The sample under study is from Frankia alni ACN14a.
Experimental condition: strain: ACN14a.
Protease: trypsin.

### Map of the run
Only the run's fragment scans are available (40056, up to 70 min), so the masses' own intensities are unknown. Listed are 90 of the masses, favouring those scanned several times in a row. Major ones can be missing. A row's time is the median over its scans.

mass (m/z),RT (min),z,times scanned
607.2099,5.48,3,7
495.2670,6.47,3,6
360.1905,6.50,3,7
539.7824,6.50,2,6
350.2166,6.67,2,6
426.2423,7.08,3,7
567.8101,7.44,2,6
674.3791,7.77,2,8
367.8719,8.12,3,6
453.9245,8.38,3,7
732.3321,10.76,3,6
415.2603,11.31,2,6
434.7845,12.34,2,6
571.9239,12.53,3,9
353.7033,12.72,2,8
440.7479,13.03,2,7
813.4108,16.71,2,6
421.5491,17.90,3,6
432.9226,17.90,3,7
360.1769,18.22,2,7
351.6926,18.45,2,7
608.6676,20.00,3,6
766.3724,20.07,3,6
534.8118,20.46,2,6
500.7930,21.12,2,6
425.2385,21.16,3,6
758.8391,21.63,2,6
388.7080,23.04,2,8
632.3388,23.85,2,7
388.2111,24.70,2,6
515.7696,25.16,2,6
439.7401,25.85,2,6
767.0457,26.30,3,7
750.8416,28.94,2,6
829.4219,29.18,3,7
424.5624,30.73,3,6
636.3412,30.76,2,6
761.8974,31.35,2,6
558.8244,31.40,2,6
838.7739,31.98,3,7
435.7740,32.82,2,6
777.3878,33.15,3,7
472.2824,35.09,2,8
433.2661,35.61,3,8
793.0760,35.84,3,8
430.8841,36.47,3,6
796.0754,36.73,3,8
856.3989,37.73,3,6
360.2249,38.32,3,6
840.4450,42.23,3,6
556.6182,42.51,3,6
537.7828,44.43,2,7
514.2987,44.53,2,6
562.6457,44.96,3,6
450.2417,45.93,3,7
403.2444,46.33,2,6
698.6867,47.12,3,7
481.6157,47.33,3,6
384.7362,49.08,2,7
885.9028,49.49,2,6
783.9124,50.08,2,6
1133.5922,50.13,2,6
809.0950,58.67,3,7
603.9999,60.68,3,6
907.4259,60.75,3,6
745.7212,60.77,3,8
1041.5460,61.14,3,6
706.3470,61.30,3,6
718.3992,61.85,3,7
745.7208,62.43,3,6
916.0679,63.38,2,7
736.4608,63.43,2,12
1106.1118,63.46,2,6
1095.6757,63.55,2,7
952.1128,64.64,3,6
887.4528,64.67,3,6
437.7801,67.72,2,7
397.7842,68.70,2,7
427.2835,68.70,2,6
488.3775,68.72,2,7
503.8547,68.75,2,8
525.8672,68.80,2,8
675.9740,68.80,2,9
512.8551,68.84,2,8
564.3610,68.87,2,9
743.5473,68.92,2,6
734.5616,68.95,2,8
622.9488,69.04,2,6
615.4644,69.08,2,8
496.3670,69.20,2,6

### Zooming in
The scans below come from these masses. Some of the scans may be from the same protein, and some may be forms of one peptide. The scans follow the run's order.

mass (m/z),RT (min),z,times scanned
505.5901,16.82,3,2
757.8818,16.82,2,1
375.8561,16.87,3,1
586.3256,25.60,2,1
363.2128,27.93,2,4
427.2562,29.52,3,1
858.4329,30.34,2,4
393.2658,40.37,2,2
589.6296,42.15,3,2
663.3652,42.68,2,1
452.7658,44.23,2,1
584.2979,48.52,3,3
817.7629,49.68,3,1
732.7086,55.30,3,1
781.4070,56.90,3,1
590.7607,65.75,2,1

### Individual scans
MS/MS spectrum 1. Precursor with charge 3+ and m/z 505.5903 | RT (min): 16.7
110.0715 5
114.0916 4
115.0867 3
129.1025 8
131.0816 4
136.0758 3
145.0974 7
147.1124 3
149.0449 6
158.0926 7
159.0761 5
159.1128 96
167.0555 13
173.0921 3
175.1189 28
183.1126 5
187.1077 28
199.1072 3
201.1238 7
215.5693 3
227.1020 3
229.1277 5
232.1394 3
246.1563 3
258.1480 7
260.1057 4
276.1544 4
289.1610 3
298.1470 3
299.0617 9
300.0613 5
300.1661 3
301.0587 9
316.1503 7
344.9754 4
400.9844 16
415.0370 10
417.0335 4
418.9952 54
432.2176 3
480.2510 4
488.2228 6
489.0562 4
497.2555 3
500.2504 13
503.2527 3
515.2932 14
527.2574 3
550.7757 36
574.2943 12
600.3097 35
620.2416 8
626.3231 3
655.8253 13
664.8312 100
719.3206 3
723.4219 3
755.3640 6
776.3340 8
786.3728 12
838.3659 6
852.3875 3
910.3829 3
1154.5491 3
Interpretation: SVEVTGRPDAAQER
How sure: confident
Protein: Uncharacterized protein (FRAAL2456, Q0RMZ1)
Explained peaks: {"131.0816": "int(TG-CO)", "158.0926": "y1-NH3", "159.0761": "int(TG)", "159.1128": "a2", "175.1189": "y1", "183.1126": "int(VT-H2O)", "187.1077": "b2", "201.1238": "int(VT)", "316.1503": "b3", "432.2176": "y3", "500.2504": "y9²⁺", "503.2527": "y4", "550.7757": "y10²⁺", "574.2943": "y5", "600.3097": "y11²⁺", "655.8253": "y12-H2O²⁺", "664.8312": "y12²⁺", "786.3728": "y7"}

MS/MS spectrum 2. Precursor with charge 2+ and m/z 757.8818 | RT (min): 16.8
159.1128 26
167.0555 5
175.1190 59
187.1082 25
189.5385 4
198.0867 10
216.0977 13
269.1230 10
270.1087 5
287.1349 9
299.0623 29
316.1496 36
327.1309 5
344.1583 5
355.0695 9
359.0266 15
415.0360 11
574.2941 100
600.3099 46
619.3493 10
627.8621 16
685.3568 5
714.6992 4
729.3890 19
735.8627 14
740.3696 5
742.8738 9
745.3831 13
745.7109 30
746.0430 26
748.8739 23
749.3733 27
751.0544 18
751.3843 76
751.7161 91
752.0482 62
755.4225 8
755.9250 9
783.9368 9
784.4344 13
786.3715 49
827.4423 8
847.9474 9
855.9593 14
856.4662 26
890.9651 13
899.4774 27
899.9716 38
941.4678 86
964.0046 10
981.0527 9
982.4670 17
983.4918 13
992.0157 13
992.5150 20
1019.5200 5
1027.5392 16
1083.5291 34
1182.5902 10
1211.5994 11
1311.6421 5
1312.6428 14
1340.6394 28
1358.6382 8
Same neutral mass as scan 1, in a different charge state and at about the same time. The peaks in common include scan 1's b2, b3, y1, y5, y7 and y11²⁺.
Interpretation: SVEVTGRPDAAQER
How sure: confident
Protein: Uncharacterized protein (FRAAL2456, Q0RMZ1)
Explained peaks: {"159.1128": "a2", "175.1190": "y1", "187.1082": "b2", "287.1349": "y2-NH3", "316.1496": "b3", "574.2941": "y5", "600.3099": "y11²⁺", "729.3890": "b7", "748.8739": "precursor-H2O²⁺", "749.3733": "precursor-NH3²⁺", "786.3715": "y7", "941.4678": "b9", "982.4670": "y9-NH3", "1182.5902": "y11-NH3", "1211.5994": "b12", "1312.6428": "a13", "1340.6394": "b13"}

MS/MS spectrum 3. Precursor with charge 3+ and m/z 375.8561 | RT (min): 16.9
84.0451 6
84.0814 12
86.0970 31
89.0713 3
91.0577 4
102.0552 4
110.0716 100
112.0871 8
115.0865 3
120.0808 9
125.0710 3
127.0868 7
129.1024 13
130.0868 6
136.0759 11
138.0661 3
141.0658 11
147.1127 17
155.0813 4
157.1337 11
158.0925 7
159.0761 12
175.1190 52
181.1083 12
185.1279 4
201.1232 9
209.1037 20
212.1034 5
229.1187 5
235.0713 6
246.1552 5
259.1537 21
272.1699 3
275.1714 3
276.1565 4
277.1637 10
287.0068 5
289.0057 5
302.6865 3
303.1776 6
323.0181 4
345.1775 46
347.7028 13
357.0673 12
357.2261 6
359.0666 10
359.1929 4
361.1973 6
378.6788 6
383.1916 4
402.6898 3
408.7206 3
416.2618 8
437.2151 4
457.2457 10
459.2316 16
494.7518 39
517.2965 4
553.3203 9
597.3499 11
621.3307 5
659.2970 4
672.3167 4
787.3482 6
Interpretation: HALDGDRWR
How sure: confident
Protein: UDP-glucose 6-dehydrogenase (udgA, Q0RDT9)
Explained peaks: {"86.0970": "imm L/I", "110.0716": "imm H", "112.0871": "imm R-NH3", "157.1337": "int(AL-CO)", "158.0925": "y1-NH3", "175.1190": "y1", "181.1083": "a2", "185.1279": "int(AL)", "201.1232": "int(LD-CO)", "209.1037": "b2", "229.1187": "int(LD)", "259.1537": "y3²⁺", "345.1775": "y5²⁺", "361.1973": "y2", "402.6898": "y6²⁺", "437.2151": "b4", "459.2316": "y7²⁺", "494.7518": "y8²⁺", "517.2965": "y3", "672.3167": "y5-NH3", "787.3482": "y6-NH3"}

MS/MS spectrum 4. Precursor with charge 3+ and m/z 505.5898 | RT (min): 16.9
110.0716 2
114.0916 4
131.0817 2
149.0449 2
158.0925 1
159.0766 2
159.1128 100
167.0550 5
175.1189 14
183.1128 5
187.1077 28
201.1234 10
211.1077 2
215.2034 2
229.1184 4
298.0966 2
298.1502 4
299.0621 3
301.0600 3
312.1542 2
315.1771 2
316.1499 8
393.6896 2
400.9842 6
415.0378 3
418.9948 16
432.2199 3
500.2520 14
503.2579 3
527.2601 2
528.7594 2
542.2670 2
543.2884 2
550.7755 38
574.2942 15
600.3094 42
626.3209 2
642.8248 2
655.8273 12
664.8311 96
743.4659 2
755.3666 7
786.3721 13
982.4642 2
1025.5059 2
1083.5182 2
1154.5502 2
The same neutral mass as scan 2, at another charge and at about the same time. The peaks in common include that scan's b2, b3, y1, y5, y7 and y11²⁺.
Interpretation: SVEVTGRPDAAQER
How sure: confident
Protein: Uncharacterized protein (FRAAL2456, Q0RMZ1)
Explained peaks: {"131.0817": "int(TG-CO)", "158.0925": "y1-NH3", "159.0766": "int(TG)", "159.1128": "a2", "175.1189": "y1", "183.1128": "int(VT-H2O)", "187.1077": "b2", "201.1234": "int(VT)", "211.1077": "int(VE-H2O)", "229.1184": "int(VE)", "315.1771": "int(TGR)", "316.1499": "b3", "393.6896": "y7²⁺", "432.2199": "y3", "500.2520": "y9²⁺", "503.2579": "y4", "550.7755": "y10²⁺", "574.2942": "y5", "600.3094": "y11²⁺", "655.8273": "y12-H2O²⁺", "664.8311": "y12²⁺", "786.3721": "y7", "982.4642": "y9-NH3", "1083.5182": "y10-NH3"}

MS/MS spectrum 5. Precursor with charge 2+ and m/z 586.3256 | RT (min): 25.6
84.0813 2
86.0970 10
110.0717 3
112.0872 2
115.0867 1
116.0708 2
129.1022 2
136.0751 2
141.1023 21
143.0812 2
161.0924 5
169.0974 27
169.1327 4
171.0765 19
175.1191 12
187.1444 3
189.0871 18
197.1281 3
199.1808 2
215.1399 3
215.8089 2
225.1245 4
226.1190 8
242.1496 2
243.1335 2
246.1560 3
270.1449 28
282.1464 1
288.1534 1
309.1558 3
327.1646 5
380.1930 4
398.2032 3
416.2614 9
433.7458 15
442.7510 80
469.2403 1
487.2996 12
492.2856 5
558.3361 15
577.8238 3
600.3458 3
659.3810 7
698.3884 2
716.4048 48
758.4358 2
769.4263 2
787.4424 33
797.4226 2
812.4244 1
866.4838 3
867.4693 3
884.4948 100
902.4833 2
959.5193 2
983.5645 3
Interpretation: STVPAGTAAGIAR
How sure: confident
Protein: UDP-glucose 6-dehydrogenase (udgA, Q0RDT9)
Explained peaks: {"86.0970": "imm L/I", "112.0872": "imm R-NH3", "115.0867": "int(AA-CO)", "141.1023": "int(PA-CO)", "143.0812": "int(AA)", "161.0924": "a2", "169.0974": "int(PA)", "169.1327": "int(VP-CO)", "171.0765": "b2-H2O", "175.1191": "y1", "189.0871": "b2", "197.1281": "int(VP)", "226.1190": "int(PAG)", "242.1496": "int(AGI)", "246.1560": "y2", "270.1449": "b3-H2O", "288.1534": "b3", "327.1646": "int(PAGT)", "398.2032": "int(PAGTA)", "416.2614": "y4", "433.7458": "y10-H2O²⁺", "442.7510": "y10²⁺", "469.2403": "int(PAGTAA)", "487.2996": "y5", "492.2856": "y11²⁺", "558.3361": "y6", "659.3810": "y7", "698.3884": "y8-H2O", "716.4048": "y8", "769.4263": "y9-H2O", "787.4424": "y9", "866.4838": "y10-H2O", "867.4693": "y10-NH3", "884.4948": "y10", "983.5645": "y11"}

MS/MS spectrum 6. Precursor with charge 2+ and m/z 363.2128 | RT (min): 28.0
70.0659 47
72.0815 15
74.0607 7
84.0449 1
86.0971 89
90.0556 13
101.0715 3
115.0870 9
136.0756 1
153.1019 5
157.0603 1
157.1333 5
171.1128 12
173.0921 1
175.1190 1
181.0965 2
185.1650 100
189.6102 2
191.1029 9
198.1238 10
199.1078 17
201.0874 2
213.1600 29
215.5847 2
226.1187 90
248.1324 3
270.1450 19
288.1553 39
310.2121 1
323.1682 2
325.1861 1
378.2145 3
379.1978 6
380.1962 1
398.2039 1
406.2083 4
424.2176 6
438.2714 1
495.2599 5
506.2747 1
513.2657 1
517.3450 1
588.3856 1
Interpretation: IVPQPTA
How sure: confident
Protein: Anti-oxydant protein, AhpC/TSA family (FRAAL0302, Q0RTW8)
Explained peaks: {"70.0659": "imm P", "72.0815": "imm V", "74.0607": "imm T", "84.0449": "imm Q-NH3", "86.0971": "imm L/I", "90.0556": "y1", "101.0715": "imm Q", "171.1128": "int(PT-CO)", "173.0921": "y2-H2O", "181.0965": "int(PT-H2O)", "185.1650": "a2", "191.1029": "y2", "198.1238": "int(PQ-CO)", "199.1078": "int(PT)", "213.1600": "b2", "226.1187": "int(PQ)", "270.1450": "y3-H2O", "288.1553": "y3", "310.2121": "b3", "325.1861": "int(VPQ)", "398.2039": "y4-H2O", "424.2176": "int(PQPT)", "438.2714": "b4", "495.2599": "y5-H2O", "513.2657": "y5"}

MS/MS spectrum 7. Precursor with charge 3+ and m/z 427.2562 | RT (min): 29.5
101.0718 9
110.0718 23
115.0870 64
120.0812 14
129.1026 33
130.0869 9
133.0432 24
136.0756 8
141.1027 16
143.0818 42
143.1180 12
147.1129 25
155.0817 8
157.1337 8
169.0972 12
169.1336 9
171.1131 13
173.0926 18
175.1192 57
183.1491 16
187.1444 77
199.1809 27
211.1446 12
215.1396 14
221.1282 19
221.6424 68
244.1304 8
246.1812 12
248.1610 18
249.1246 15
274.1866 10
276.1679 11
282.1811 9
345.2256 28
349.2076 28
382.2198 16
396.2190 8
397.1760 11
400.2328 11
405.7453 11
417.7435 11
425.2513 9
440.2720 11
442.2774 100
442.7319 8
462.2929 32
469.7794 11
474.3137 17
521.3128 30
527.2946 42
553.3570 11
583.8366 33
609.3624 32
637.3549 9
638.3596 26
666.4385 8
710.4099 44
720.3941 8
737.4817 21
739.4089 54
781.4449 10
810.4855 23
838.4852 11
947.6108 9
Interpretation: LLDRSPGVPAVR
How sure: confident
Protein: Methyltransferase type 11 domain-containing protein (FRAAL0970, Q0RS29)
Explained peaks: {"175.1192": "y1", "199.1809": "a2", "221.6424": "y4²⁺", "274.1866": "y2", "345.2256": "y3", "425.2513": "y4-NH3", "442.2774": "y4", "469.7794": "y9²⁺", "521.3128": "int(PGVPAV)", "527.2946": "y10²⁺", "583.8366": "y11²⁺", "739.4089": "b7", "810.4855": "a8", "838.4852": "b8"}
Probable co-eluting peptide: AATFLTTK (2+), giving b2 143.0818, y1 147.1129, b3 244.1304, y2 248.1610, y3 349.2076, y4 462.2929, y5 609.3624, y6 710.4099, y7 781.4449

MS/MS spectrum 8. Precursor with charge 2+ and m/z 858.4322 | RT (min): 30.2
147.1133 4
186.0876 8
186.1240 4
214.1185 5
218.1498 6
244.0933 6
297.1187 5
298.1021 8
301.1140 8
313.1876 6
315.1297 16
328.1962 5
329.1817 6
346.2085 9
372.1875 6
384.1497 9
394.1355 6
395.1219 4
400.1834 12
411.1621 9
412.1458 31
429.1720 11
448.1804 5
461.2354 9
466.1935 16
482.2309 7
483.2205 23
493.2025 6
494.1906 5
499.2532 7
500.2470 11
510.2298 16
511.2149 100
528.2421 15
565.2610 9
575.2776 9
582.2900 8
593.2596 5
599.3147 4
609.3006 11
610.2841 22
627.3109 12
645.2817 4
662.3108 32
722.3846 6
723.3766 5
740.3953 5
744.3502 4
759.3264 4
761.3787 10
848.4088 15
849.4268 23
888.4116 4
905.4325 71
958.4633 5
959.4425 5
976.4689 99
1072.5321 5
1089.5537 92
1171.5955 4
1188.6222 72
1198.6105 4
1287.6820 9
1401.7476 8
Interpretation: QGENVVIAGSVSNDQAK
How sure: confident
Protein: Anti-oxydant protein, AhpC/TSA family (FRAAL0302, Q0RTW8)
Explained peaks: {"147.1133": "y1", "186.0876": "b2", "186.1240": "int(NV-CO)", "214.1185": "int(NV)", "218.1498": "y2", "244.0933": "int(EN)", "297.1187": "b3-H2O", "298.1021": "b3-NH3", "301.1140": "int(GEN)", "313.1876": "int(NVV)", "315.1297": "b3", "328.1962": "y3-H2O", "329.1817": "y3-NH3", "346.2085": "y3", "400.1834": "int(GENV)", "411.1621": "b4-H2O", "412.1458": "b4-NH3", "429.1720": "b4", "461.2354": "y4", "500.2470": "a5", "510.2298": "b5-H2O", "511.2149": "b5-NH3", "528.2421": "b5", "575.2776": "y5", "599.3147": "a6", "609.3006": "b6-H2O", "610.2841": "b6-NH3", "627.3109": "b6", "645.2817": "y6-NH3", "662.3108": "y6", "722.3846": "b7-H2O", "740.3953": "b7", "744.3502": "y7-NH3", "761.3787": "y7", "848.4088": "y8", "849.4268": "precursor-H2O²⁺", "888.4116": "y9-NH3", "905.4325": "y9", "958.4633": "y10-H2O", "959.4425": "y10-NH3", "976.4689": "y10", "1072.5321": "y11-NH3", "1089.5537": "y11", "1171.5955": "y12-NH3", "1188.6222": "y12", "1287.6820": "y13"}

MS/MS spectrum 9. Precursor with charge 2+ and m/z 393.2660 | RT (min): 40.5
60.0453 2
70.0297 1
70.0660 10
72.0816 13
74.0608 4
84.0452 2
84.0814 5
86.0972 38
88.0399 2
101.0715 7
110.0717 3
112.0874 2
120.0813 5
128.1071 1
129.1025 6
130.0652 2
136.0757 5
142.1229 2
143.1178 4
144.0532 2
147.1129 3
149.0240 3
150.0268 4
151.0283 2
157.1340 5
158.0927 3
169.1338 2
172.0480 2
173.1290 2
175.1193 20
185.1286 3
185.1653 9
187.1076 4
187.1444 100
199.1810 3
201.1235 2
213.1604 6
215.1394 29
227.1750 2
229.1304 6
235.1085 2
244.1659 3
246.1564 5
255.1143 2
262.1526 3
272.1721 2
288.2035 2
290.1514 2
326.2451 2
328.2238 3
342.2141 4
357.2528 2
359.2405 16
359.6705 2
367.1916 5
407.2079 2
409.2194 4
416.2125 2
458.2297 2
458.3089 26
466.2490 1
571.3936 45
Interpretation: TLLVIAR
How sure: confident
Protein: Methyltransferase type 11 domain-containing protein (FRAAL0970, Q0RS29)
Explained peaks: {"72.0816": "imm V", "74.0608": "a1", "86.0972": "imm L/I", "112.0874": "imm R-NH3", "157.1340": "int(IA-CO)", "158.0927": "y1-NH3", "175.1193": "y1", "185.1286": "int(IA)", "185.1653": "int(LV-CO)", "187.1444": "a2", "199.1810": "int(LL-CO)", "213.1604": "int(LV)", "215.1394": "b2", "227.1750": "int(LL)", "229.1304": "y2-NH3", "246.1564": "y2", "326.2451": "int(LLV)", "328.2238": "b3", "342.2141": "y3-NH3", "359.2405": "y3", "458.3089": "y4", "571.3936": "y5"}

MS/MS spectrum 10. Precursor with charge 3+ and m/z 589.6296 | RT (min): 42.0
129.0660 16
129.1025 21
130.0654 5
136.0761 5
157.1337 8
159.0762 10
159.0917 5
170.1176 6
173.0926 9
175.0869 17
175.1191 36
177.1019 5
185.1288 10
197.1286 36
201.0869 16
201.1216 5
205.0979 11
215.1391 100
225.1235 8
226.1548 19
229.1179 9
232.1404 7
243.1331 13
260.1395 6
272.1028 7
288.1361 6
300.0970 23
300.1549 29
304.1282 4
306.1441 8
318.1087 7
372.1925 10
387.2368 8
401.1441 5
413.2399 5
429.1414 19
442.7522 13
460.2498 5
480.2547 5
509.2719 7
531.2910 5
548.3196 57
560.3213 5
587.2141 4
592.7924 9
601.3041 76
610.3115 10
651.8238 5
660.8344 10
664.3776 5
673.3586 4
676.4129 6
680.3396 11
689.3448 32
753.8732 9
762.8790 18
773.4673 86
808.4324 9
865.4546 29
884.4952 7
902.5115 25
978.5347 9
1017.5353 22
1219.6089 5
Interpretation: EIFGTW(+15.99)DEPKPYIR
How sure: fairly confident
Protein: Anti-oxydant protein, AhpC/TSA family (FRAAL0302, Q0RTW8)
Explained peaks: {"136.0761": "imm Y", "159.0762": "int(GT)", "159.0917": "imm W", "175.1191": "y1", "177.1019": "int(FG-CO)", "205.0979": "int(FG)", "215.1391": "a2", "225.1235": "b2-H2O", "226.1548": "int(PK)", "243.1331": "b2", "288.1361": "int(FGT-H2O)", "304.1282": "int(TW(+15.99))", "306.1441": "int(FGT)", "318.1087": "int(W(+15.99)D)", "372.1925": "b3-H2O", "387.2368": "y6²⁺", "442.7522": "y7-H2O²⁺", "509.2719": "y8²⁺", "531.2910": "y4-NH3", "548.3196": "y4", "601.3041": "y9-H2O²⁺", "610.3115": "y9²⁺", "651.8238": "y10-H2O²⁺", "660.8344": "y10²⁺", "676.4129": "y5", "680.3396": "y11-H2O²⁺", "689.3448": "y11²⁺", "753.8732": "y12-H2O²⁺", "762.8790": "y12²⁺", "773.4673": "y6", "884.4952": "y7-H2O", "902.5115": "y7", "1017.5353": "y8", "1219.6089": "y9"}

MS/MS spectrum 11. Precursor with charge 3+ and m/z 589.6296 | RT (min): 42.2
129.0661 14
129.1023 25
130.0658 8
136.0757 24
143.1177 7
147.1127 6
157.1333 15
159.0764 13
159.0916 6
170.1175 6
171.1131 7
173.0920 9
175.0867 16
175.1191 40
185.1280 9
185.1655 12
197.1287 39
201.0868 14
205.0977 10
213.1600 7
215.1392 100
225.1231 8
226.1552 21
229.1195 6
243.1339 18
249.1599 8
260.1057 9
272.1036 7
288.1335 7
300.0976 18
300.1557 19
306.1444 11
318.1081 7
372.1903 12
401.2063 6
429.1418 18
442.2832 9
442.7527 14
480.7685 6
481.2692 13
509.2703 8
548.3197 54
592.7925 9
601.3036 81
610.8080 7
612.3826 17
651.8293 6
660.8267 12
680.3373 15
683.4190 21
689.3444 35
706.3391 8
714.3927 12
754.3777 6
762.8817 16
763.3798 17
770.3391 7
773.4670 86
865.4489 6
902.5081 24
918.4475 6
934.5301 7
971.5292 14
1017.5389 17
Same precursor as scan 10 and at about the same time. Shared peaks include scan 10's y4, y6, y7, y8, y8²⁺, y10²⁺, y11²⁺ and y12²⁺.
Interpretation: EIFGTW(+15.99)DEPKPYIR
How sure: leaning
Protein: Anti-oxydant protein, AhpC/TSA family (FRAAL0302, Q0RTW8), if the peptide is right
Explained peaks: {"136.0757": "imm Y", "159.0764": "int(GT)", "159.0916": "imm W", "175.1191": "y1", "205.0977": "int(FG)", "215.1392": "a2", "225.1231": "b2-H2O", "226.1552": "int(PK)", "243.1339": "b2", "288.1335": "int(FGT-H2O)", "306.1444": "int(FGT)", "318.1081": "int(W(+15.99)D)", "372.1903": "b3-H2O", "442.7527": "y7-H2O²⁺", "509.2703": "y8²⁺", "548.3197": "y4", "601.3036": "y9-H2O²⁺", "651.8293": "y10-H2O²⁺", "660.8267": "y10²⁺", "680.3373": "y11-H2O²⁺", "689.3444": "y11²⁺", "762.8817": "y12²⁺", "763.3798": "y12²⁺ isotope", "773.4670": "y6", "902.5081": "y7", "1017.5389": "y8"}

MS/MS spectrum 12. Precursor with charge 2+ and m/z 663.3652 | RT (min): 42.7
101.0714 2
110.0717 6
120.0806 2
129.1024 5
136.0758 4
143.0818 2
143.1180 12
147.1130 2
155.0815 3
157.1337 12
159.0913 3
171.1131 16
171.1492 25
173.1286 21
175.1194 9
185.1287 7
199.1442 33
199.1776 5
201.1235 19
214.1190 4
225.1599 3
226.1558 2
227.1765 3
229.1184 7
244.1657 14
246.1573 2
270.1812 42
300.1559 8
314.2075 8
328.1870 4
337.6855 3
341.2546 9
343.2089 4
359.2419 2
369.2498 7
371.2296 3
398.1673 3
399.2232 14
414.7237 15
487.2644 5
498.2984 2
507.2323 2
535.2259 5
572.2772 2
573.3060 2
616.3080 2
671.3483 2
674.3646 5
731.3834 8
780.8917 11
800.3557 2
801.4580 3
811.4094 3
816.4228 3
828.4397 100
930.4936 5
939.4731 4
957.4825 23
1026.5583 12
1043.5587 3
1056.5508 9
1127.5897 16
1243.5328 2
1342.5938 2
Interpretation: VVAVEPGPSMLAR
How sure: confident
Protein: Methyltransferase type 11 domain-containing protein (FRAAL0970, Q0RS29)
Explained peaks: {"143.1180": "int(VA-CO)", "155.0815": "int(PG)", "157.1337": "int(LA-CO)", "171.1131": "int(VA)", "171.1492": "a2", "175.1194": "y1", "185.1287": "int(LA)", "199.1442": "b2", "201.1235": "int(VE-CO)", "229.1184": "int(VE)", "246.1573": "y2", "270.1812": "b3", "300.1559": "int(AVE)", "337.6855": "y6²⁺", "341.2546": "a4", "359.2419": "y3", "369.2498": "b4", "399.2232": "int(VAVE)", "414.7237": "y8²⁺", "674.3646": "y6", "731.3834": "y7", "811.4094": "y8-NH3", "828.4397": "y8", "939.4731": "y9-H2O", "957.4825": "y9", "1056.5508": "y10", "1127.5897": "y11"}

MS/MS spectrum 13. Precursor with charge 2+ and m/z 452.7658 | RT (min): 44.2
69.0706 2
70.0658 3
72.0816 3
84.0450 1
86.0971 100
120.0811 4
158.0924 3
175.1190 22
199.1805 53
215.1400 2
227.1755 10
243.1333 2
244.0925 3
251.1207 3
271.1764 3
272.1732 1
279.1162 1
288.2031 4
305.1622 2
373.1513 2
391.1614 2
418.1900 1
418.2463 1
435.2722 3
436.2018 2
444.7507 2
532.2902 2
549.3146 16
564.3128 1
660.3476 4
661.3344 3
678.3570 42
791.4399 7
Interpretation: IIENFLR
How sure: confident
Protein: Uncharacterized protein (FRAAL2456, Q0RMZ1)
Explained peaks: {"84.0450": "imm E-H2O", "86.0971": "imm L/I", "120.0811": "imm F", "158.0924": "y1-NH3", "175.1190": "y1", "199.1805": "a2", "215.1400": "int(IE-CO)", "227.1755": "b2", "243.1333": "int(IE)", "244.0925": "int(EN)", "271.1764": "y2-NH3", "288.2031": "y2", "373.1513": "int(ENF-H2O)", "391.1614": "int(ENF)", "418.2463": "y3-NH3", "435.2722": "y3", "532.2902": "y4-NH3", "549.3146": "y4", "660.3476": "y5-H2O", "661.3344": "y5-NH3", "678.3570": "y5", "791.4399": "y6"}

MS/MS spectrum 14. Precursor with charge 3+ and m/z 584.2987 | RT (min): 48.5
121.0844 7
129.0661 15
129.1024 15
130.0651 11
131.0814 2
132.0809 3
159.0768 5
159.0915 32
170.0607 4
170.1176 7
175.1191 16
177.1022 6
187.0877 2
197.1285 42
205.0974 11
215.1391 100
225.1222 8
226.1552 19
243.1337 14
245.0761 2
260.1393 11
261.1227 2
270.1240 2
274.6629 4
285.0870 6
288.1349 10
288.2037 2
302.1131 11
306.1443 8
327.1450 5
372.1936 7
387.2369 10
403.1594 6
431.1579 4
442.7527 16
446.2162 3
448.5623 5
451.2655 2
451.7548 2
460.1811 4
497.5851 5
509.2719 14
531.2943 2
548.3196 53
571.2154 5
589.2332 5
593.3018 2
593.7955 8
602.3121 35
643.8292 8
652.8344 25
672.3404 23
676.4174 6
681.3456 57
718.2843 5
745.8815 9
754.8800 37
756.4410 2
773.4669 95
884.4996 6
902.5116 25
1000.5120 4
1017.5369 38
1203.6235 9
Relative to scan 10, the neutral mass is about 15.99 Da lighter. Shared peaks include that scan's y1, y4, y5, y6, y6²⁺, y7, y8 and y8²⁺. Shifted by that mass, divided by the ion's charge: that scan's y9 to 1203.6235, y9²⁺ to 602.3121, y10²⁺ to 652.8344, y11²⁺ to 681.3456, y12²⁺ to 754.8800.
Interpretation: EIFGTWDEPKPYIR
How sure: confident
Protein: Anti-oxydant protein, AhpC/TSA family (FRAAL0302, Q0RTW8)
Explained peaks: {"131.0814": "int(GT-CO)", "159.0768": "int(GT)", "159.0915": "imm W", "175.1191": "y1", "177.1022": "int(FG-CO)", "205.0974": "int(FG)", "215.1391": "a2", "225.1222": "b2-H2O", "226.1552": "int(PK)", "243.1337": "b2", "245.0761": "int(DE)", "260.1393": "int(TW-CO)", "261.1227": "int(PY)", "270.1240": "int(TW-H2O)", "274.6629": "y4²⁺", "288.1349": "int(TW)", "288.2037": "y2", "302.1131": "int(WD)", "306.1443": "int(FGT)", "372.1936": "b3-H2O", "387.2369": "y6²⁺", "403.1594": "int(TWD)", "431.1579": "int(WDE)", "442.7527": "y7-H2O²⁺", "451.2655": "y3", "451.7548": "y7²⁺", "460.1811": "int(GTWD)", "509.2719": "y8²⁺", "531.2943": "y4-NH3", "548.3196": "y4", "593.3018": "y9-H2O²⁺", "593.7955": "y9-NH3²⁺", "602.3121": "y9²⁺", "643.8292": "y10-H2O²⁺", "652.8344": "y10²⁺", "672.3404": "y11-H2O²⁺", "676.4174": "y5", "681.3456": "y11²⁺", "745.8815": "y12-H2O²⁺", "754.8800": "y12²⁺", "756.4410": "y6-NH3", "773.4669": "y6", "884.4996": "y7-H2O", "902.5116": "y7", "1000.5120": "y8-NH3", "1017.5369": "y8", "1203.6235": "y9"}

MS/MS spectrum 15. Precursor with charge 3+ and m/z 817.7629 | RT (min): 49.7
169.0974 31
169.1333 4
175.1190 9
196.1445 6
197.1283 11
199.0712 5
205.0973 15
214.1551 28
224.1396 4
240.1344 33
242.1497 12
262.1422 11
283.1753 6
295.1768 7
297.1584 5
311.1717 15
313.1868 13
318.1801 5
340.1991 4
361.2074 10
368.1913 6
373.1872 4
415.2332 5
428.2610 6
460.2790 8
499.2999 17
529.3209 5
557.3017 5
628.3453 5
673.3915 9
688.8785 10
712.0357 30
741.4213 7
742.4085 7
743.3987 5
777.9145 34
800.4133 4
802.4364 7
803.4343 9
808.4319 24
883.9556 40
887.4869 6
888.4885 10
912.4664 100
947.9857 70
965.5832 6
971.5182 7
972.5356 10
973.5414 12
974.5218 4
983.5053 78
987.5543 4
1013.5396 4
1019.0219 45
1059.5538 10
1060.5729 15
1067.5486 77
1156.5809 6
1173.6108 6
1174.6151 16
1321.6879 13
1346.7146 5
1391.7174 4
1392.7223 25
Interpretation: FGLPAAAGPDAAAVRDTEIEAPVGR
How sure: confident
Protein: UDP-glucose 6-dehydrogenase (udgA, Q0RDT9)
Explained peaks: {"169.0974": "int(PA)", "169.1333": "int(PV-CO)", "175.1190": "y1", "197.1283": "int(PV)", "205.0973": "b2", "240.1344": "int(PAA)", "297.1584": "int(AAGP)", "311.1717": "int(PAAA)", "318.1801": "b3", "368.1913": "int(PAAAG)", "415.2332": "b4", "428.2610": "y4", "499.2999": "y5", "557.3017": "b6", "628.3453": "b7", "712.0357": "y22³⁺", "741.4213": "y7", "777.9145": "y15²⁺", "883.9556": "y17²⁺", "912.4664": "b19²⁺", "947.9857": "y19²⁺", "971.5182": "y9", "983.5053": "y20²⁺", "1019.0219": "y21²⁺", "1067.5486": "y22²⁺"}
Probable co-eluting peptide: QIAFNSGLEGGVVVDK (2+), giving b2 242.1497, y2 262.1422, b3 313.1868, y3 361.2074, y4 460.2790, y7 673.3915, y8 802.4364, y10 972.5356, y12 1173.6108, y14 1391.7174

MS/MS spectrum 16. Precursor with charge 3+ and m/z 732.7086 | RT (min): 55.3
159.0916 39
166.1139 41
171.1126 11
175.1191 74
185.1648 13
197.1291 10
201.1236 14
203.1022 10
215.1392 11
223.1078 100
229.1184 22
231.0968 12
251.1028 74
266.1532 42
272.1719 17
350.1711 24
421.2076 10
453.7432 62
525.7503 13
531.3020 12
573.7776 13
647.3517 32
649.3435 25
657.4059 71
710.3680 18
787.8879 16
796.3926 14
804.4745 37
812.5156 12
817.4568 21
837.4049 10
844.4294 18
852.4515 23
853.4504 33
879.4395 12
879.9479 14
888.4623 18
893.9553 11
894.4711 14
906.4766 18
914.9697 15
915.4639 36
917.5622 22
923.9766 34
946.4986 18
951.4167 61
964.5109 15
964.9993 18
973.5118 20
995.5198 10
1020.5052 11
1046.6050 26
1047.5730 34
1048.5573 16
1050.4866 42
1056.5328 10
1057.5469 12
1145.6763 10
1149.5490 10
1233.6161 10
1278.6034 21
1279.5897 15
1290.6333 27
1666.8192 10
Interpretation: SYVAAIGDRLEDFLDAERR
How sure: confident
Protein: Methyltransferase type 11 domain-containing protein (FRAAL0970, Q0RS29)
Explained peaks: {"166.1139": "y2²⁺", "171.1126": "int(VA)", "175.1191": "y1", "201.1236": "int(LD-CO)", "223.1078": "a2", "229.1184": "int(LD)", "251.1028": "b2", "266.1532": "y4²⁺", "350.1711": "b3", "421.2076": "b4", "453.7432": "y7²⁺", "531.3020": "y4", "649.3435": "y17³⁺", "710.3680": "y11²⁺", "787.8879": "y13-NH3²⁺", "796.3926": "y13²⁺", "844.4294": "y14-NH3²⁺", "879.4395": "y15-H2O²⁺", "879.9479": "y15-NH3²⁺", "888.4623": "y15²⁺", "906.4766": "y7", "914.9697": "y16-H2O²⁺", "915.4639": "b9-H2O", "923.9766": "y16²⁺", "964.5109": "y17-H2O²⁺", "964.9993": "y17-NH3²⁺", "973.5118": "y17²⁺", "1290.6333": "b12"}

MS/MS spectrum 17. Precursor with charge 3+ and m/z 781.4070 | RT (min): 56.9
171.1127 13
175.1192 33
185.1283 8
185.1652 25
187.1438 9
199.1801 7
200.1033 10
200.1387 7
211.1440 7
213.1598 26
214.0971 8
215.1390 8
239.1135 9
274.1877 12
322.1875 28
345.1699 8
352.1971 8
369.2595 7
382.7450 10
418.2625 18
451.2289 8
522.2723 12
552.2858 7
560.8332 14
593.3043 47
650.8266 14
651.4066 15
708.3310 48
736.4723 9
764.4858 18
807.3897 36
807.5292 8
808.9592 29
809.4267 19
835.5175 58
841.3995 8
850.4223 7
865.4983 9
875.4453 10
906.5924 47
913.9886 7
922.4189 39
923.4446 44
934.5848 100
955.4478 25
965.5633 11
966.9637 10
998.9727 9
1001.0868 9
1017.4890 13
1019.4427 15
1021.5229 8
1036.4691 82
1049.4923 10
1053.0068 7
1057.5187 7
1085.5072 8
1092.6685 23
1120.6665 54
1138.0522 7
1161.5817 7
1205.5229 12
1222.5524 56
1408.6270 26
Interpretation: VLRPGGAIAVWWNDVDAAEFR
How sure: confident
Protein: Methyltransferase type 11 domain-containing protein (FRAAL0970, Q0RS29)
Explained peaks: {"171.1127": "int(AV)", "175.1192": "y1", "185.1283": "int(AI)", "185.1652": "a2", "213.1598": "b2", "322.1875": "y2", "369.2595": "b3", "382.7450": "b8²⁺", "418.2625": "b9²⁺", "451.2289": "y3", "522.2723": "y4", "560.8332": "b11²⁺", "593.3043": "y5", "651.4066": "b7", "708.3310": "y6", "764.4858": "b8", "807.3897": "y7", "809.4267": "b15-NH3²⁺", "835.5175": "b9", "875.4453": "b16²⁺", "906.5924": "a10", "922.4189": "y8", "934.5848": "b10", "1019.4427": "y9-NH3", "1036.4691": "y9", "1092.6685": "a11", "1120.6665": "b11", "1205.5229": "y10-NH3", "1222.5524": "y10", "1408.6270": "y11"}

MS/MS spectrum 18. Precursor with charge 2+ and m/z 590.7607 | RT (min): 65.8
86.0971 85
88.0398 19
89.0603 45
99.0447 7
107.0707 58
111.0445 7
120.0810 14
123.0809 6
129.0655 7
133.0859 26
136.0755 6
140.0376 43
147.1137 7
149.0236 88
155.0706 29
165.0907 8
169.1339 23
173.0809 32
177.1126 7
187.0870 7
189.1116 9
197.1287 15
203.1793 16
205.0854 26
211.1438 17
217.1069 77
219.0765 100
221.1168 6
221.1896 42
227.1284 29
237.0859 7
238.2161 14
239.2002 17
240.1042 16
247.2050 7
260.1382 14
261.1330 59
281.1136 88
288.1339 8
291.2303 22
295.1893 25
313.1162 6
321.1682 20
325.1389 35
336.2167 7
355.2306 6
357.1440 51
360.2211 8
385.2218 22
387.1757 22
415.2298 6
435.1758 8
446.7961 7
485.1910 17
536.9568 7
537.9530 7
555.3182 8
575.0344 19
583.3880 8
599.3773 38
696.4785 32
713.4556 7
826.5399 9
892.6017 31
Interpretation: no peptide assigned

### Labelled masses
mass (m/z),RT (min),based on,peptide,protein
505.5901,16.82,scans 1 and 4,SVEVTGRPDAAQER,Uncharacterized protein (Q0RMZ1)
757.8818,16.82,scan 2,SVEVTGRPDAAQER,Uncharacterized protein (Q0RMZ1)
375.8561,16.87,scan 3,HALDGDRWR,udgA
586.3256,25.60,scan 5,STVPAGTAAGIAR,udgA
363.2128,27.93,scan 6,IVPQPTA,"Anti-oxydant protein, AhpC/TSA family (Q0RTW8)"
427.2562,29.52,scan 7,LLDRSPGVPAVR,Methyltransferase type 11 domain-containing protein (Q0RS29)
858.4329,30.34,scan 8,QGENVVIAGSVSNDQAK,"Anti-oxydant protein, AhpC/TSA family (Q0RTW8)"
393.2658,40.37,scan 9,TLLVIAR,Methyltransferase type 11 domain-containing protein (Q0RS29)
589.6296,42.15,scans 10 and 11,EIFGTW(+15.99)DEPKPYIR,"Anti-oxydant protein, AhpC/TSA family (Q0RTW8)"
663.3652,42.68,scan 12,VVAVEPGPSMLAR,Methyltransferase type 11 domain-containing protein (Q0RS29)
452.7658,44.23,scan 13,IIENFLR,Uncharacterized protein (Q0RMZ1)
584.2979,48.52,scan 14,EIFGTWDEPKPYIR,"Anti-oxydant protein, AhpC/TSA family (Q0RTW8)"
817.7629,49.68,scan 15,FGLPAAAGPDAAAVRDTEIEAPVGR,udgA
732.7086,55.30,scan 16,SYVAAIGDRLEDFLDAERR,Methyltransferase type 11 domain-containing protein (Q0RS29)
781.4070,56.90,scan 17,VLRPGGAIAVWWNDVDAAEFR,Methyltransferase type 11 domain-containing protein (Q0RS29)
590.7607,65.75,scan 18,unassigned,-

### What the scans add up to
- Scans 1, 2, 4 and 13: 2 peptides of Uncharacterized protein (FRAAL2456, Q0RMZ1). These scans cover residues 113-133 of its 137 residues.
- Scans 3, 5 and 15: 3 peptides of UDP-glucose 6-dehydrogenase (udgA, Q0RDT9). These scans cover residues 139-151, 446-454 and 481-505 of its 507 residues.
- Scans 6, 8, 10 and 14: 3 peptides of Anti-oxydant protein, AhpC/TSA family (FRAAL0302, Q0RTW8). These scans cover residues 182-219 of its 219 residues. Scan 11 may belong here too.
- Scans 7, 9, 12, 16 and 17: 5 peptides of Methyltransferase type 11 domain-containing protein (FRAAL0970, Q0RS29). These scans cover residues 58-82, 119-139, 201-219 and 236-242 of its 246 residues.